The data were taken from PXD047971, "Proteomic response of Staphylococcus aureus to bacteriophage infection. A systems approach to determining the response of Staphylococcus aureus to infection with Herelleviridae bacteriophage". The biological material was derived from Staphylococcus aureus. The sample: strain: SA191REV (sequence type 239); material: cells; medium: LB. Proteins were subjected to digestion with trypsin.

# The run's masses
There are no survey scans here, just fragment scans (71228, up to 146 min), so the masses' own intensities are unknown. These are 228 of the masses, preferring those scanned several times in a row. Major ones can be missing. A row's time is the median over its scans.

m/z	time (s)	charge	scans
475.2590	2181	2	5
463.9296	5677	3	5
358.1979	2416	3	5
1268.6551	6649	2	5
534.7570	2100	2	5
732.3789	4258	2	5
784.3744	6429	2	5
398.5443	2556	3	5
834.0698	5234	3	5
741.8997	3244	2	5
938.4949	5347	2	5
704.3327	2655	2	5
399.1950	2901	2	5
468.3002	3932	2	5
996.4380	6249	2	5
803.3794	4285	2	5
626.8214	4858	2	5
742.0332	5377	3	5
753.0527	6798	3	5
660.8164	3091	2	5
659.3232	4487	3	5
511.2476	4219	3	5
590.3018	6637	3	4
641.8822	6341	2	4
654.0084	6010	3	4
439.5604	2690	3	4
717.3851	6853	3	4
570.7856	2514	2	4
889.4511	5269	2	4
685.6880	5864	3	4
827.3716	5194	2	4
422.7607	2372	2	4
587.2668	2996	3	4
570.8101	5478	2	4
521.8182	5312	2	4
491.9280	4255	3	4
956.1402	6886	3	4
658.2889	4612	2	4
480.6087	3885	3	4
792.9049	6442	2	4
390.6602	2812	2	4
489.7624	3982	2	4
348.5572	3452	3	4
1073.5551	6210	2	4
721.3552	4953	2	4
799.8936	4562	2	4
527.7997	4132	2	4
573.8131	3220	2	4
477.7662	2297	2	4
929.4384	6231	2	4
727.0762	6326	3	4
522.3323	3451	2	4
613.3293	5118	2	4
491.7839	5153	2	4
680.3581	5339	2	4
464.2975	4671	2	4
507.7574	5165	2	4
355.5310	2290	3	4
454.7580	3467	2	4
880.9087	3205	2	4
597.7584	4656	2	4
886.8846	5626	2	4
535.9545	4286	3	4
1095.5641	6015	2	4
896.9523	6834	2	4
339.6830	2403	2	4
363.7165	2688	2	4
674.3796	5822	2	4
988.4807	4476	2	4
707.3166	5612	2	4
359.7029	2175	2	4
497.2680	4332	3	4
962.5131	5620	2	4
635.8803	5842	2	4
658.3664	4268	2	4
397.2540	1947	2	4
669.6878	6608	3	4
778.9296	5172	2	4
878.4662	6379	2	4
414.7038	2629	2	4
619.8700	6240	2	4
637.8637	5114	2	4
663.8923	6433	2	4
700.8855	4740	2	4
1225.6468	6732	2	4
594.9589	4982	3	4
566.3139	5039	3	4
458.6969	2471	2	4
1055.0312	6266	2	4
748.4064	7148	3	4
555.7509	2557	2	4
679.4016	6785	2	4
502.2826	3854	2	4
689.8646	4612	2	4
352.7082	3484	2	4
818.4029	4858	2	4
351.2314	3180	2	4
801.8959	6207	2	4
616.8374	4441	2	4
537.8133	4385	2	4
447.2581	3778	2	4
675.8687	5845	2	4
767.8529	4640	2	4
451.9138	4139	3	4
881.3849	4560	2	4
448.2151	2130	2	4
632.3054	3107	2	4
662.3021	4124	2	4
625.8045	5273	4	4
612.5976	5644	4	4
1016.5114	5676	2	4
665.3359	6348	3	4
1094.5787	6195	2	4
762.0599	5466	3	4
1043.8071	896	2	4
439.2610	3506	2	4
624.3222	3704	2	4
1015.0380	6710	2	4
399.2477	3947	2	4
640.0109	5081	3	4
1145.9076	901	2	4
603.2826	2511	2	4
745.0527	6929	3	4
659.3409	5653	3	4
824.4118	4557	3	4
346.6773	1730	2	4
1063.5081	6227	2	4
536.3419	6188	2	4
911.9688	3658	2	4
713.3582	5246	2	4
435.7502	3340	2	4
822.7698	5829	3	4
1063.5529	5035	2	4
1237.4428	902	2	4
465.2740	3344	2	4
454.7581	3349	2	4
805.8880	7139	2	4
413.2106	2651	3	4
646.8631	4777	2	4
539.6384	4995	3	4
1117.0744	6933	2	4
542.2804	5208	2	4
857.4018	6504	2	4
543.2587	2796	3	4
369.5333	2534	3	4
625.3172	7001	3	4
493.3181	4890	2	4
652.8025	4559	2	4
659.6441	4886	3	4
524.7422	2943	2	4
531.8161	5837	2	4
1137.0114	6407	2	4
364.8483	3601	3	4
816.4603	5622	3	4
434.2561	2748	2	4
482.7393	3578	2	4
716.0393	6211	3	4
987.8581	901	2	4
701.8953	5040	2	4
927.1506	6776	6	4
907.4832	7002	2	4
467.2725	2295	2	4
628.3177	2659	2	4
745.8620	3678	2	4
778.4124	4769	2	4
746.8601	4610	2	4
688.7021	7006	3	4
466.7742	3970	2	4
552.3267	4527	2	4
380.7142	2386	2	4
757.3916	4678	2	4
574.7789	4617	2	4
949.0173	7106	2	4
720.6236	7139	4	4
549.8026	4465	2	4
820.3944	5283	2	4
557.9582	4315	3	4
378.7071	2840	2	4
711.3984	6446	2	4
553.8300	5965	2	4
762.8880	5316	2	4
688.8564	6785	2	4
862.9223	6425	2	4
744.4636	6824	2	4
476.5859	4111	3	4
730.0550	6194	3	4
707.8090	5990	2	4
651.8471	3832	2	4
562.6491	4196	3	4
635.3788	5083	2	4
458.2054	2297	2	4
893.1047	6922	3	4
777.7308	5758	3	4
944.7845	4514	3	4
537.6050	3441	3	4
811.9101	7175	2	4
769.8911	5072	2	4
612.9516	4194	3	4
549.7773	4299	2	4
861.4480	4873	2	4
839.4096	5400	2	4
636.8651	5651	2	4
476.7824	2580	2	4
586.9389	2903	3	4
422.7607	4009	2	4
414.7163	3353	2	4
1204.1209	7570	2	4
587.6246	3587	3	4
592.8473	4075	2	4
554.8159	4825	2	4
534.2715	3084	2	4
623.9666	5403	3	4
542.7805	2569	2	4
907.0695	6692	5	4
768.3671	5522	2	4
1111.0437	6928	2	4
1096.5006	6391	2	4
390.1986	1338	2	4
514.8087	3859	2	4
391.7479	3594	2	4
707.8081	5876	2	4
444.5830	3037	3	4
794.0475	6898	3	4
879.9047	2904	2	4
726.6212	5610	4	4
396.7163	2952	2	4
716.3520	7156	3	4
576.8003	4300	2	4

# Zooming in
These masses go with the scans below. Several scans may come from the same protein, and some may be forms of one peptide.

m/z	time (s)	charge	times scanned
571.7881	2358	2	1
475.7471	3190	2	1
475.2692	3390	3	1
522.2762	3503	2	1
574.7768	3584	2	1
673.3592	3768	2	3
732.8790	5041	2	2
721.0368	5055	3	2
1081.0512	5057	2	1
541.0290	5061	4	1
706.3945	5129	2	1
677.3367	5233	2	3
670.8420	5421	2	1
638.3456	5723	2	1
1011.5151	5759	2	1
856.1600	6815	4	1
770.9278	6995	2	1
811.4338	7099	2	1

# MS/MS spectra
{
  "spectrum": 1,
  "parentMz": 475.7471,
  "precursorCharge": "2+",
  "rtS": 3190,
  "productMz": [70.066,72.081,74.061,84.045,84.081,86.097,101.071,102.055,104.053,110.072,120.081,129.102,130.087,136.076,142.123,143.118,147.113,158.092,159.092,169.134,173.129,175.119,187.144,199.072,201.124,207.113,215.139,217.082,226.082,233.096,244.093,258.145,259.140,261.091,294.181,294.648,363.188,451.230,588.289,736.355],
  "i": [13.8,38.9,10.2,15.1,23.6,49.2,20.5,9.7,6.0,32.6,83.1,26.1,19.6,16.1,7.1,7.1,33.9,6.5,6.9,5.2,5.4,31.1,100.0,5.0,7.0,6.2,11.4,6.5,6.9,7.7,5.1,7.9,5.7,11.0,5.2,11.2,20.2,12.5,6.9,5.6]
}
Ion assignments:
m/z 187.144: a2
m/z 86.097: immonium L/I
m/z 147.113: y1
m/z 129.102: y1-H2O
m/z 84.081: immonium K-NH3
m/z 363.188: y3
m/z 130.087: y1-NH3
m/z 84.045: immonium E-H2O
m/z 215.139: b2
m/z 74.061: a1
m/z 102.055: immonium E
m/z 258.145: y2-H2O
m/z 104.053: immonium M
m/z 736.355: y6
Possible sequences:
  TIEMISEK (good)

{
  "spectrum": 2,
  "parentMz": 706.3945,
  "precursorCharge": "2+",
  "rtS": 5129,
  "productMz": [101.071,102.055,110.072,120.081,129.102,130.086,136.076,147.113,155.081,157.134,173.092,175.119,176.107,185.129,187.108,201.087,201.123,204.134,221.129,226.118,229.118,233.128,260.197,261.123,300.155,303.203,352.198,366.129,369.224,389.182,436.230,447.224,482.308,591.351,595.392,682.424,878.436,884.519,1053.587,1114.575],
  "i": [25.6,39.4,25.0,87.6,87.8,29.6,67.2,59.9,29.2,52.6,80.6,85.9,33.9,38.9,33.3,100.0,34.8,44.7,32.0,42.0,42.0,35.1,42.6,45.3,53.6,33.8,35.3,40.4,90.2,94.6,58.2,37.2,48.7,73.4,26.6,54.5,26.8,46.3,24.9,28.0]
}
Ion assignments:
m/z 175.119: y1
m/z 157.134: a2
m/z 884.519: y8
m/z 102.055: immonium E
m/z 185.129: b2
m/z 1114.575: y10
Possible sequences:
  ALIDDGPELIVTR (fair)

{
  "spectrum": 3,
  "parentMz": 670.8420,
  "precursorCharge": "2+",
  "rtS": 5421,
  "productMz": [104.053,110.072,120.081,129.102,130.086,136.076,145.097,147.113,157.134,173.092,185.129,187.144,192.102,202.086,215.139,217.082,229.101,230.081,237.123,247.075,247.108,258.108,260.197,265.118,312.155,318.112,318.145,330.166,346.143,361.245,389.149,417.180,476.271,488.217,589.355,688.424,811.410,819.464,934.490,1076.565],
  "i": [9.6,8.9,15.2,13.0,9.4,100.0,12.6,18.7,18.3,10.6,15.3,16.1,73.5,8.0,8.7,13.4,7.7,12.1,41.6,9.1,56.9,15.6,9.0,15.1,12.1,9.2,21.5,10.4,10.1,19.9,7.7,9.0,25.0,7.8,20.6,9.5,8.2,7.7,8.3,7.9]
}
Ion assignments:
m/z 136.076: immonium Y
m/z 247.108: b2-H2O
m/z 237.123: a2
m/z 476.271: y4
m/z 318.145: b3-H2O
m/z 589.355: y5
m/z 361.245: y3
m/z 147.113: y1
m/z 187.144: TL-CO internal
m/z 258.108: AAD internal
m/z 265.118: b2
m/z 217.082: DT internal
m/z 129.102: y1-H2O
m/z 145.097: TA-CO internal
m/z 312.155: IDT-H2O internal
m/z 173.092: TA internal
m/z 330.166: IDT internal
m/z 346.143: DMV internal
m/z 104.053: immonium M
m/z 688.424: y6
m/z 130.086: y1-NH3
m/z 318.112: ADM internal
m/z 247.075: DM internal
m/z 417.180: ADMV internal
m/z 260.197: y2
m/z 215.139: TL internal
m/z 934.490: y8
m/z 1076.565: y10
m/z 389.149: AADM internal
m/z 819.464: y7
Possible sequences:
  YTAADMVIDTLK (firm)

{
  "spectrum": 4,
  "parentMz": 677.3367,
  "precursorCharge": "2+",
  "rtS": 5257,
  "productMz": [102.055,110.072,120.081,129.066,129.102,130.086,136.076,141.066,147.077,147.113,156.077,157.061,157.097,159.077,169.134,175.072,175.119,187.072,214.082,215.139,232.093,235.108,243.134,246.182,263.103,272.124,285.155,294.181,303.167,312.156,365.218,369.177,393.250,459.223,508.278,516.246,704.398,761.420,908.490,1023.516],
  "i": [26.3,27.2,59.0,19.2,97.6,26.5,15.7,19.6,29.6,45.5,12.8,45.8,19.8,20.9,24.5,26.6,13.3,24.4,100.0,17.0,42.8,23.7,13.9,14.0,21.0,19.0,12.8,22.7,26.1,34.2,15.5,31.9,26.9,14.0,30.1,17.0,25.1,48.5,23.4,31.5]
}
Ion assignments:
m/z 214.082: b3-H2O
m/z 129.102: y1-H2O
m/z 120.081: immonium F
m/z 761.420: y7
m/z 157.061: b2-H2O
m/z 147.113: y1
m/z 232.093: b3
m/z 312.156: PVD internal
m/z 369.177: GPVD internal
m/z 1023.516: y9
m/z 508.278: y4
m/z 147.077: a2
m/z 393.250: y3
m/z 175.072: b2
m/z 130.086: y1-NH3
m/z 704.398: y6
m/z 235.108: DF-CO internal
m/z 908.490: y8
m/z 263.103: DF internal
m/z 157.097: GV internal
m/z 272.124: GVD internal
m/z 459.223: PVDF internal
m/z 246.182: y2
Possible sequences:
  SSGVDFGPVDFVK (firm)

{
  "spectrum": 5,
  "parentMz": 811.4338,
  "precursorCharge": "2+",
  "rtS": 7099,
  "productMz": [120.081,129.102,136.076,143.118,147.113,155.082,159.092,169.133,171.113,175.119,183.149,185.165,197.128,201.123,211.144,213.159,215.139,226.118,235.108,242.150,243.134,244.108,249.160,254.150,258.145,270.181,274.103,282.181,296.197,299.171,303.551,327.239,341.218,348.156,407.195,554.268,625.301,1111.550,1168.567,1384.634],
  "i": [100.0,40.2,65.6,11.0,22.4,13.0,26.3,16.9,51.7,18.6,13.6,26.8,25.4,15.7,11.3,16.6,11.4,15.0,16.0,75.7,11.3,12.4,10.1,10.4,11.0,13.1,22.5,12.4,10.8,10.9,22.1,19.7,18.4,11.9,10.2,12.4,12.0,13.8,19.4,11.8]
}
Ion assignments:
m/z 120.081: immonium F
m/z 242.150: b3
m/z 171.113: b2
m/z 129.102: y1-H2O
m/z 147.113: y1
m/z 1168.567: y10
m/z 341.218: GAIV internal
m/z 1111.550: y9
m/z 270.181: IVG internal
m/z 554.268: y4
m/z 625.301: y5
m/z 348.156: FEA internal
m/z 143.118: a2
m/z 258.145: y2-H2O
m/z 254.150: VGP internal
m/z 407.195: y3
Possible sequences:
  IGAIVGPLFEAFMEK (firm)

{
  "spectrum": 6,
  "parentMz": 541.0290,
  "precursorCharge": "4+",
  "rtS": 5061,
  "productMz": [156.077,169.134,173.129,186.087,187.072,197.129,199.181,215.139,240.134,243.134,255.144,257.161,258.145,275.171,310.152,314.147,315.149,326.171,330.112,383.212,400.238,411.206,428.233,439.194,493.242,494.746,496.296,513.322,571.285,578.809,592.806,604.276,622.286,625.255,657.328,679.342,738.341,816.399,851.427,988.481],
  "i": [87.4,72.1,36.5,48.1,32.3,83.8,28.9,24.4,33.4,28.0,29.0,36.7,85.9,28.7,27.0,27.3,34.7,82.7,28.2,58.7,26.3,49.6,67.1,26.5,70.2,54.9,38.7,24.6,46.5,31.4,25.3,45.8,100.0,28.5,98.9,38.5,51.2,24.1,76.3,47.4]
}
Ion assignments:
m/z 622.286: y5
m/z 657.328: b12++
m/z 258.145: y2-NH3
m/z 197.129: PV internal
m/z 326.171: PVE internal
m/z 851.427: b8
m/z 169.134: PV-CO internal
m/z 493.242: y4
m/z 494.746: b9++
m/z 738.341: b7
m/z 988.481: b9
m/z 604.276: y5-H2O
m/z 257.161: y2-H2O
m/z 187.072: EG internal
m/z 275.171: y2
m/z 625.255: b6
m/z 243.134: EI internal
m/z 310.152: b3
m/z 439.194: b4
m/z 592.806: b11++
m/z 215.139: EI-CO internal
Possible sequences:
  ATHEEGILHPVEIIESMQK (firm)

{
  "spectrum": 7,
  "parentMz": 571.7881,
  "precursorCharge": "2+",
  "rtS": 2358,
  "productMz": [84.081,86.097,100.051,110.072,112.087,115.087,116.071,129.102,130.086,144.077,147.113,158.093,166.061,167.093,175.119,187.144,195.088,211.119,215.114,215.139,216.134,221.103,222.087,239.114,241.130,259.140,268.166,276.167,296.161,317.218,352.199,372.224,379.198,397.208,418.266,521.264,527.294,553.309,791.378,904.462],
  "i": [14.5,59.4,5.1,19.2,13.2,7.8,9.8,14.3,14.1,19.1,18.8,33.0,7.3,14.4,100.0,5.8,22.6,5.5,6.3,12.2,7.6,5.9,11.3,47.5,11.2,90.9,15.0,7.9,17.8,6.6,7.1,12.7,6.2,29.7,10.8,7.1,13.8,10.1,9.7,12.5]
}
Ion assignments:
m/z 86.097: immonium L/I
m/z 239.114: b2
m/z 110.072: immonium H
m/z 147.113: y1
m/z 84.081: immonium K-NH3
m/z 129.102: y1-H2O
m/z 130.086: y1-NH3
m/z 904.462: y8
m/z 418.266: y4
m/z 791.378: y7
m/z 352.199: b3
m/z 521.264: y9++
m/z 317.218: y3
m/z 221.103: b2-H2O
m/z 211.119: a2
Possible sequences:
  THIDEETGIK (fair)
  THIDEETGLK (speculative)
Mass alone cannot separate the I and L versions.

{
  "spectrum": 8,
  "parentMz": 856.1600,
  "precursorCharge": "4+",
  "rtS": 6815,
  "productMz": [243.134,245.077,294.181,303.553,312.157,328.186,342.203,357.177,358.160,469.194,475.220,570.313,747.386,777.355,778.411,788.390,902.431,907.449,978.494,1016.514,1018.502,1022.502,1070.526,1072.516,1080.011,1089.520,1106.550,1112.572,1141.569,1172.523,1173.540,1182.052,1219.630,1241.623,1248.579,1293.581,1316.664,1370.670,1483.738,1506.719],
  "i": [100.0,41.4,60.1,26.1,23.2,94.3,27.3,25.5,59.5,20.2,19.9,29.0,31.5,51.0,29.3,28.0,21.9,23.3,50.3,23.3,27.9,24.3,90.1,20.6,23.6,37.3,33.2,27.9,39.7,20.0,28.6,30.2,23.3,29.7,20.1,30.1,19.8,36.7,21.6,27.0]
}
Ion assignments: no ion series assigned
Possible sequences: none found
A peptide near this m/z would explain some peaks: DIVLELEDMGFDIEASHHEVAPGQHEIDFK (4+, m/z 855.91): y2 294.181, b3 328.186, b5 570.313, y6 788.390, y9 1070.526, y10 1141.569

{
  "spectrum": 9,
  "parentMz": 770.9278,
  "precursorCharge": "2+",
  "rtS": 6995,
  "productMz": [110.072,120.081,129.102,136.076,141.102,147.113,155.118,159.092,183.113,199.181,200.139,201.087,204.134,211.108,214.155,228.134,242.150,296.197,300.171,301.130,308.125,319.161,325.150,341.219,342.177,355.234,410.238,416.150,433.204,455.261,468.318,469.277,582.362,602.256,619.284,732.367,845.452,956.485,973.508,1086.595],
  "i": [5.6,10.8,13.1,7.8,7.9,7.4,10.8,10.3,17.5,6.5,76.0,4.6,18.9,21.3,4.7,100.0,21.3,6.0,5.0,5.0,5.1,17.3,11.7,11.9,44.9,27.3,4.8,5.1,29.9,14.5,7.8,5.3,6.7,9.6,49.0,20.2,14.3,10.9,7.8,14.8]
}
Ion assignments:
m/z 228.134: b2
m/z 200.139: a2
m/z 619.284: y5
m/z 342.177: b3
m/z 433.204: y4
m/z 355.234: IIQ internal
m/z 211.108: b2-NH3
m/z 242.150: IQ internal
m/z 732.367: y6
m/z 204.134: y2
m/z 319.161: y3
m/z 1086.595: y9
m/z 455.261: b4
m/z 845.452: y7
m/z 129.102: y1-H2O
m/z 341.219: LNI internal
m/z 325.150: b3-NH3
m/z 956.485: y8-NH3
m/z 159.092: immonium W
m/z 602.256: y5-NH3
m/z 468.318: IIQL internal
m/z 973.508: y8
m/z 147.113: y1
m/z 469.277: NIIQ internal
m/z 301.130: WN internal
m/z 300.171: IW internal
m/z 214.155: IQ-CO internal
Possible sequences:
  NLNIIQLIWNDGK (firm)

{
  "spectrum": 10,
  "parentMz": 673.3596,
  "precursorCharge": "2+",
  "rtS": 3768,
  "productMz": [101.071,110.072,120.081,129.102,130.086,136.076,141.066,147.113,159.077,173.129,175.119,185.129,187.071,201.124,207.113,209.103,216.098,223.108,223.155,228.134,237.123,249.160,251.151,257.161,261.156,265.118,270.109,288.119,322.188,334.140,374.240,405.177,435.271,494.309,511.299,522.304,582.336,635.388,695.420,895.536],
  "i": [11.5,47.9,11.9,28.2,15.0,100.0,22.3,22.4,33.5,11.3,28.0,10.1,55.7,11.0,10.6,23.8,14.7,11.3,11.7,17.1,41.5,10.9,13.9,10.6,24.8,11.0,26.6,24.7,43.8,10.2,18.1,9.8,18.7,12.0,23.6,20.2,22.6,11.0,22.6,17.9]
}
Ion assignments:
m/z 129.102: y1-H2O
m/z 147.113: y1
m/z 130.086: y1-NH3
m/z 101.071: immonium Q
m/z 173.129: a2
m/z 201.124: b2
Possible sequences:
  VTNQEELEAAIK at M+1 (speculative)

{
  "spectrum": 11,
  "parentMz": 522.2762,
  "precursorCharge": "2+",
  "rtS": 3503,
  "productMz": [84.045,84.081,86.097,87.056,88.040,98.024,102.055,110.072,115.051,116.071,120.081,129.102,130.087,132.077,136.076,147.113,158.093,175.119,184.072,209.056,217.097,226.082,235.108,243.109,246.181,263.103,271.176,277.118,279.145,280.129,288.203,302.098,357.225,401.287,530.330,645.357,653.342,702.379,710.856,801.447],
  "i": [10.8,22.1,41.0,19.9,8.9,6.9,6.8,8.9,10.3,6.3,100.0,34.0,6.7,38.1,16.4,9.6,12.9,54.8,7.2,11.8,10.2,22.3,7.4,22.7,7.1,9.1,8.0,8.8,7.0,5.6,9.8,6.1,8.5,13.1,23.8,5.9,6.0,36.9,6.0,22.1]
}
Ion assignments:
m/z 175.119: y1
m/z 86.097: immonium L/I
m/z 702.379: y6
m/z 530.330: y4
m/z 243.109: b2
m/z 226.082: b2-NH3
m/z 801.447: y7
m/z 87.056: a1
m/z 401.287: y3
m/z 158.093: y1-NH3
m/z 84.045: immonium E-H2O
m/z 288.203: y2
m/z 88.040: immonium D
m/z 271.176: y2-NH3
m/z 102.055: immonium E
m/z 302.098: GDE internal
m/z 645.357: y5
Possible sequences:
  NQVGDELLR (firm)

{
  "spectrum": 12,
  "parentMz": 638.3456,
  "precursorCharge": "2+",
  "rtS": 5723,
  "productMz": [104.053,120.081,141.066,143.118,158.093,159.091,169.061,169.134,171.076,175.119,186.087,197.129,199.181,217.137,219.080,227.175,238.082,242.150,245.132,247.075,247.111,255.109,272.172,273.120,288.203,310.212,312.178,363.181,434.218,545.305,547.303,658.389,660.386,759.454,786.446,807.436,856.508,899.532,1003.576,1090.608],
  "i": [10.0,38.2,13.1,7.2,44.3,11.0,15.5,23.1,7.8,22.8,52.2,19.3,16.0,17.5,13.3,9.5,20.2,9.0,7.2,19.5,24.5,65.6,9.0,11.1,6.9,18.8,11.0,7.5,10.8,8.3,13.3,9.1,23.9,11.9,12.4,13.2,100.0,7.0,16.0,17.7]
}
Ion assignments:
m/z 856.508: y8
m/z 255.109: b3-H2O
m/z 186.087: b2
m/z 158.093: a2
m/z 120.081: immonium F
m/z 660.386: y6
m/z 169.134: PV-CO internal
m/z 175.119: y1
m/z 197.129: PV internal
m/z 310.212: PVL internal
m/z 1090.608: y10
m/z 199.181: LL-CO internal
m/z 1003.576: y9
m/z 169.061: b2-NH3
m/z 547.303: y5
m/z 759.454: y7
m/z 273.120: b3
m/z 434.218: y4
m/z 104.053: immonium M
m/z 227.175: LL internal
m/z 242.150: LAG internal
m/z 363.181: y3
Possible sequences:
  NASFPVLLAGMR (firm)

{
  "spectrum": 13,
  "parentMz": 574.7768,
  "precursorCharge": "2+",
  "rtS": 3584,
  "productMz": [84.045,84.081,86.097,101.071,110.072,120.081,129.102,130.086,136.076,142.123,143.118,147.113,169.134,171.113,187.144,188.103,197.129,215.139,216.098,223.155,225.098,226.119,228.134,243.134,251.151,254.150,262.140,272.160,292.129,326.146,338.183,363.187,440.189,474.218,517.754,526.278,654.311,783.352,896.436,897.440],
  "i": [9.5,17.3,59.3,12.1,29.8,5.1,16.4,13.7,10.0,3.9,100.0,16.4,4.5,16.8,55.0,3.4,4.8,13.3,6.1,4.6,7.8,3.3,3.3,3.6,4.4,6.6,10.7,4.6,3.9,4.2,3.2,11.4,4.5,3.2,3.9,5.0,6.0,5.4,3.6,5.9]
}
Ion assignments:
m/z 86.097: immonium L/I
m/z 110.072: immonium H
m/z 215.139: a2
m/z 84.045: immonium E-H2O
m/z 120.081: immonium F
m/z 526.278: y4
m/z 243.134: b2
Possible sequences:
  ELENHFFGR (tentative)
  DEEGNIKTDK (speculative)
Another sequence also explains some of the peaks.
Looks chimeric with: GITINTSHIEYQTDK (3+, m/z 573.96): y1 147.113, b2 171.113, y2 262.140, b3 272.160, y3 363.187, y5 654.311, y6 783.352, y7 896.436

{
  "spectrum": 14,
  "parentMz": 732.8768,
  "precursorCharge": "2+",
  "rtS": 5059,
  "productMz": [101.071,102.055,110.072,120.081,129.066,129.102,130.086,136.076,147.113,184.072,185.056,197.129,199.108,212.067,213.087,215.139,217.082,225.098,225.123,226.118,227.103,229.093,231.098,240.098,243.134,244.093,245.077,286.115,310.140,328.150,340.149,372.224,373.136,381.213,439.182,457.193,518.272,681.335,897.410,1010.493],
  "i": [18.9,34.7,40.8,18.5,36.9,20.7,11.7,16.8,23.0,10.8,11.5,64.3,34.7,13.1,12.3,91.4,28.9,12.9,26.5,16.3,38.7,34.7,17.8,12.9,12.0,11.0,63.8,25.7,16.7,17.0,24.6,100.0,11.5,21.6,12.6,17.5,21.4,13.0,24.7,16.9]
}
Ion assignments:
m/z 372.224: y4
m/z 102.055: immonium E
m/z 229.093: b2
m/z 286.115: b3
m/z 147.113: y1
m/z 129.102: y1-H2O
m/z 120.081: immonium F
m/z 136.076: immonium Y
m/z 226.118: PGA internal
m/z 212.067: b2-NH3
m/z 130.086: y1-NH3
Possible sequences:
  NNGVEYVFGIPGAK (good)

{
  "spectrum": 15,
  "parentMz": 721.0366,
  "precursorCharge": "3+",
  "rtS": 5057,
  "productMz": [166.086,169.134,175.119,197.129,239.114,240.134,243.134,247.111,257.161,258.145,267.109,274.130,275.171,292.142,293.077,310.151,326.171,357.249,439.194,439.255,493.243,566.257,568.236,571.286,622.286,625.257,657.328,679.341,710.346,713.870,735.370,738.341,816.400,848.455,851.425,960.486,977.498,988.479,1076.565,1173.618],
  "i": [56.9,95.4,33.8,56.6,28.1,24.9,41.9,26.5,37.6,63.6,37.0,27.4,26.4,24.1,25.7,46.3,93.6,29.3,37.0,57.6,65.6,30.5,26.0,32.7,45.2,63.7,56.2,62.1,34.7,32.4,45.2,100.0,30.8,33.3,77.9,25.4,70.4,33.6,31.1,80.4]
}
Same neutral mass as scan 6, in a different charge state and at about the same time. The peaks in common include scan 6's b6, b7, b8, b9, b12++, y2, y4 and y5.
Ion assignments:
m/z 738.341: b7
m/z 169.134: PV-CO internal
m/z 326.171: PVE internal
m/z 1173.618: y10
m/z 851.425: b8
m/z 977.498: y8
m/z 493.243: y4
m/z 625.257: b6
m/z 258.145: y2-NH3
m/z 439.255: PVEI internal
m/z 197.129: PV internal
m/z 657.328: b12++
m/z 310.151: b3
m/z 622.286: y5
m/z 735.370: y6
m/z 243.134: EI internal
m/z 257.161: y2-H2O
m/z 267.109: HE internal
m/z 439.194: b4
m/z 710.346: a7
m/z 988.479: b9
m/z 848.455: y7
m/z 713.870: b13++
m/z 1076.565: y9
m/z 239.114: TH internal
m/z 275.171: y2
m/z 568.236: b5
m/z 960.486: a9
m/z 292.142: b3-H2O
Possible sequences:
  ATHEEGILHPVEIIESMQK (firm)

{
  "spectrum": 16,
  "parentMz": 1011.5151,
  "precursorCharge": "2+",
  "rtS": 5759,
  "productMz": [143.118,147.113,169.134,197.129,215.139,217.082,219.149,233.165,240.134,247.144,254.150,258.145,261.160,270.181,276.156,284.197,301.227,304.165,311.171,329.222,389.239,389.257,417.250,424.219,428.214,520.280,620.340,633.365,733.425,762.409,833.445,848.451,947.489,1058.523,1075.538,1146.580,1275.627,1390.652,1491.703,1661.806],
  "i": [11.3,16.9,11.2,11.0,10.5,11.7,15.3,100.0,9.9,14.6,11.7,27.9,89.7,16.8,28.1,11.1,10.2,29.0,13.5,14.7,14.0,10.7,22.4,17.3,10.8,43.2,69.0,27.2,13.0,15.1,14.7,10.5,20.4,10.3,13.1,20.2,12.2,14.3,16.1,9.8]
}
Ion assignments:
m/z 620.340: y5
m/z 424.219: y3
m/z 147.113: y1
m/z 733.425: y6
m/z 848.451: y7
Possible sequences:
  EGYETDGPVLIDIPVNYK (fair)

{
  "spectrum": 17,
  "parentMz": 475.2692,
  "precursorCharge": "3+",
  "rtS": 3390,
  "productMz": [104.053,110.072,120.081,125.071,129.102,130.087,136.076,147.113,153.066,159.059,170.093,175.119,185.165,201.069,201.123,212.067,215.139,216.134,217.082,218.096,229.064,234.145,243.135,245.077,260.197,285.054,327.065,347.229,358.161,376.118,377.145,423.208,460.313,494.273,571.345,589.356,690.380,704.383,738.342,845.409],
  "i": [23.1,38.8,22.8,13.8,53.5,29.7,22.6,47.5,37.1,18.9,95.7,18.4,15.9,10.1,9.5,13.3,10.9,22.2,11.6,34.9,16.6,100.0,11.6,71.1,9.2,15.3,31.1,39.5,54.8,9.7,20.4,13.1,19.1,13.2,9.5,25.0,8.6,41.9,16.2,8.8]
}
Ion assignments:
m/z 129.102: y1-H2O
m/z 147.113: y1
m/z 110.072: immonium H
m/z 130.087: y1-NH3
m/z 215.139: b2
m/z 260.197: y2
Possible sequences:
  LTHQSIDNAALLK (good)

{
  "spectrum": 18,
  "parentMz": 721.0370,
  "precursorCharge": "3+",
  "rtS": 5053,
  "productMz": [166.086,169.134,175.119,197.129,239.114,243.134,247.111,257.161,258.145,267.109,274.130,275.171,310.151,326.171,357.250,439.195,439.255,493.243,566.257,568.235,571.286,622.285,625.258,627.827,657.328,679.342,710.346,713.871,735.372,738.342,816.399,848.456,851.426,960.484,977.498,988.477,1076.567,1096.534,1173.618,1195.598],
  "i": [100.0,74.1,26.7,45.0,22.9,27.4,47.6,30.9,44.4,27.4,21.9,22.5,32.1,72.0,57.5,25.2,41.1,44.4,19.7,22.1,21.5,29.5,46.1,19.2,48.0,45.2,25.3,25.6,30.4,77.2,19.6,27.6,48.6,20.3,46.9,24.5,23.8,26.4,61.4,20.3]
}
Same precursor as scan 15 and at about the same time. Recurring here: scan 15's y2, y4, y5, y6, y7, y8, y9 and y10.
Ion assignments:
m/z 738.342: b7
m/z 169.134: PV-CO internal
m/z 326.171: PVE internal
m/z 1173.618: y10
m/z 851.426: b8
m/z 657.328: b12++
m/z 977.498: y8
m/z 625.258: b6
m/z 197.129: PV internal
m/z 258.145: y2-NH3
m/z 493.243: y4
m/z 439.255: PVEI internal
m/z 310.151: b3
m/z 257.161: y2-H2O
m/z 735.372: y6
m/z 622.285: y5
m/z 848.456: y7
m/z 243.134: EI internal
m/z 267.109: HE internal
m/z 713.871: b13++
m/z 710.346: a7
m/z 439.195: b4
m/z 988.477: b9
m/z 1076.567: y9
m/z 239.114: TH internal
m/z 275.171: y2
m/z 568.235: b5
m/z 960.484: a9
Possible sequences:
  ATHEEGILHPVEIIESMQK (firm)

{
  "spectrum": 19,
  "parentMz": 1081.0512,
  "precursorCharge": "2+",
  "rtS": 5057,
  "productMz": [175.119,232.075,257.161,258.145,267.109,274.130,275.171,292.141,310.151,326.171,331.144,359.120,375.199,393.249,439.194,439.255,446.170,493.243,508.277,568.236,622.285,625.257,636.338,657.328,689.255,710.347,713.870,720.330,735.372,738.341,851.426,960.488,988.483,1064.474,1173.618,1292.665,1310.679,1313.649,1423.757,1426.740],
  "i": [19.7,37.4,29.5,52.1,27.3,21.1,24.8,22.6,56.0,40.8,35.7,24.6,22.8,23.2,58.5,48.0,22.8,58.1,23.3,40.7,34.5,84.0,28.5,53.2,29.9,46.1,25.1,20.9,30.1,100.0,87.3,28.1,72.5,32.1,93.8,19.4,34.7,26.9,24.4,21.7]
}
Same neutral mass as scan 15, at another charge and at about the same time. Shared peaks include scan 15's b9, b12++, b13++, y2, y4, y5, y6 and y10.
Ion assignments:
m/z 738.341: b7
m/z 1173.618: y10
m/z 851.426: b8
m/z 625.257: b6
m/z 988.483: b9
m/z 439.194: b4
m/z 493.243: y4
m/z 310.151: b3
m/z 657.328: b12++
m/z 258.145: y2-NH3
m/z 439.255: PVEI internal
m/z 710.347: a7
m/z 326.171: PVE internal
m/z 568.236: b5
m/z 1310.679: y11
m/z 622.285: y5
m/z 735.372: y6
m/z 257.161: y2-H2O
m/z 960.488: a9
m/z 267.109: HE internal
m/z 1313.649: b12
m/z 713.870: b13++
m/z 275.171: y2
m/z 1423.757: y12
m/z 292.141: b3-H2O
m/z 1426.740: b13
m/z 720.330: b7-H2O
m/z 1292.665: y11-H2O
Possible sequences:
  ATHEEGILHPVEIIESMQK (firm)

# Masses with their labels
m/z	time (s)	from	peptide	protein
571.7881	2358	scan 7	THIDEETGIK (I or L uncertain)	alsS
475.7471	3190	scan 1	TIEMISEK	alsS
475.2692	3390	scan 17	LTHQSIDNAALLK	alsS
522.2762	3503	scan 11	NQVGDELLR	alsS
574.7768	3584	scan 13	ELENHFFGR (uncertain)	alsS, if the peptide is right
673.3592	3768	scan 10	VTNQEELEAAIK at M+1 (only a guess)	alsS, if the peptide is right
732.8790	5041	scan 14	NNGVEYVFGIPGAK	alsS
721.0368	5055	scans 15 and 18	ATHEEGILHPVEIIESMQK	alsS
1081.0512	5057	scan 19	ATHEEGILHPVEIIESMQK	alsS
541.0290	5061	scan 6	ATHEEGILHPVEIIESMQK	alsS
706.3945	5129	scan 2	ALIDDGPELIVTR (uncertain)	alsS, if the peptide is right
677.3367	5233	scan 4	SSGVDFGPVDFVK	alsS
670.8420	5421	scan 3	YTAADMVIDTLK	alsS
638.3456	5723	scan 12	NASFPVLLAGMR	alsS
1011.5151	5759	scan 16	EGYETDGPVLIDIPVNYK (uncertain)	alsS, if the peptide is right
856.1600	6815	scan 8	unassigned	-
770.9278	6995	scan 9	NLNIIQLIWNDGK	alsS
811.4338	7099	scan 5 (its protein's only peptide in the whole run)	IGAIVGPLFEAFMEK	acsA (rests on one peptide)

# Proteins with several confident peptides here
- Scans 1, 3, 4, 6, 7, 9, 11, 12, 14, 15, 17, 18 and 19: 10 peptides of Alpha-acetolactate synthase (alsS, A0A0H3JSS6). These scans cover residues 6-31, 112-124, 201-212, 260-268, 323-330, 349-377, 459-471 and 486-498 of its 554 residues. Scans 2, 10, 13 and 16 may belong here too.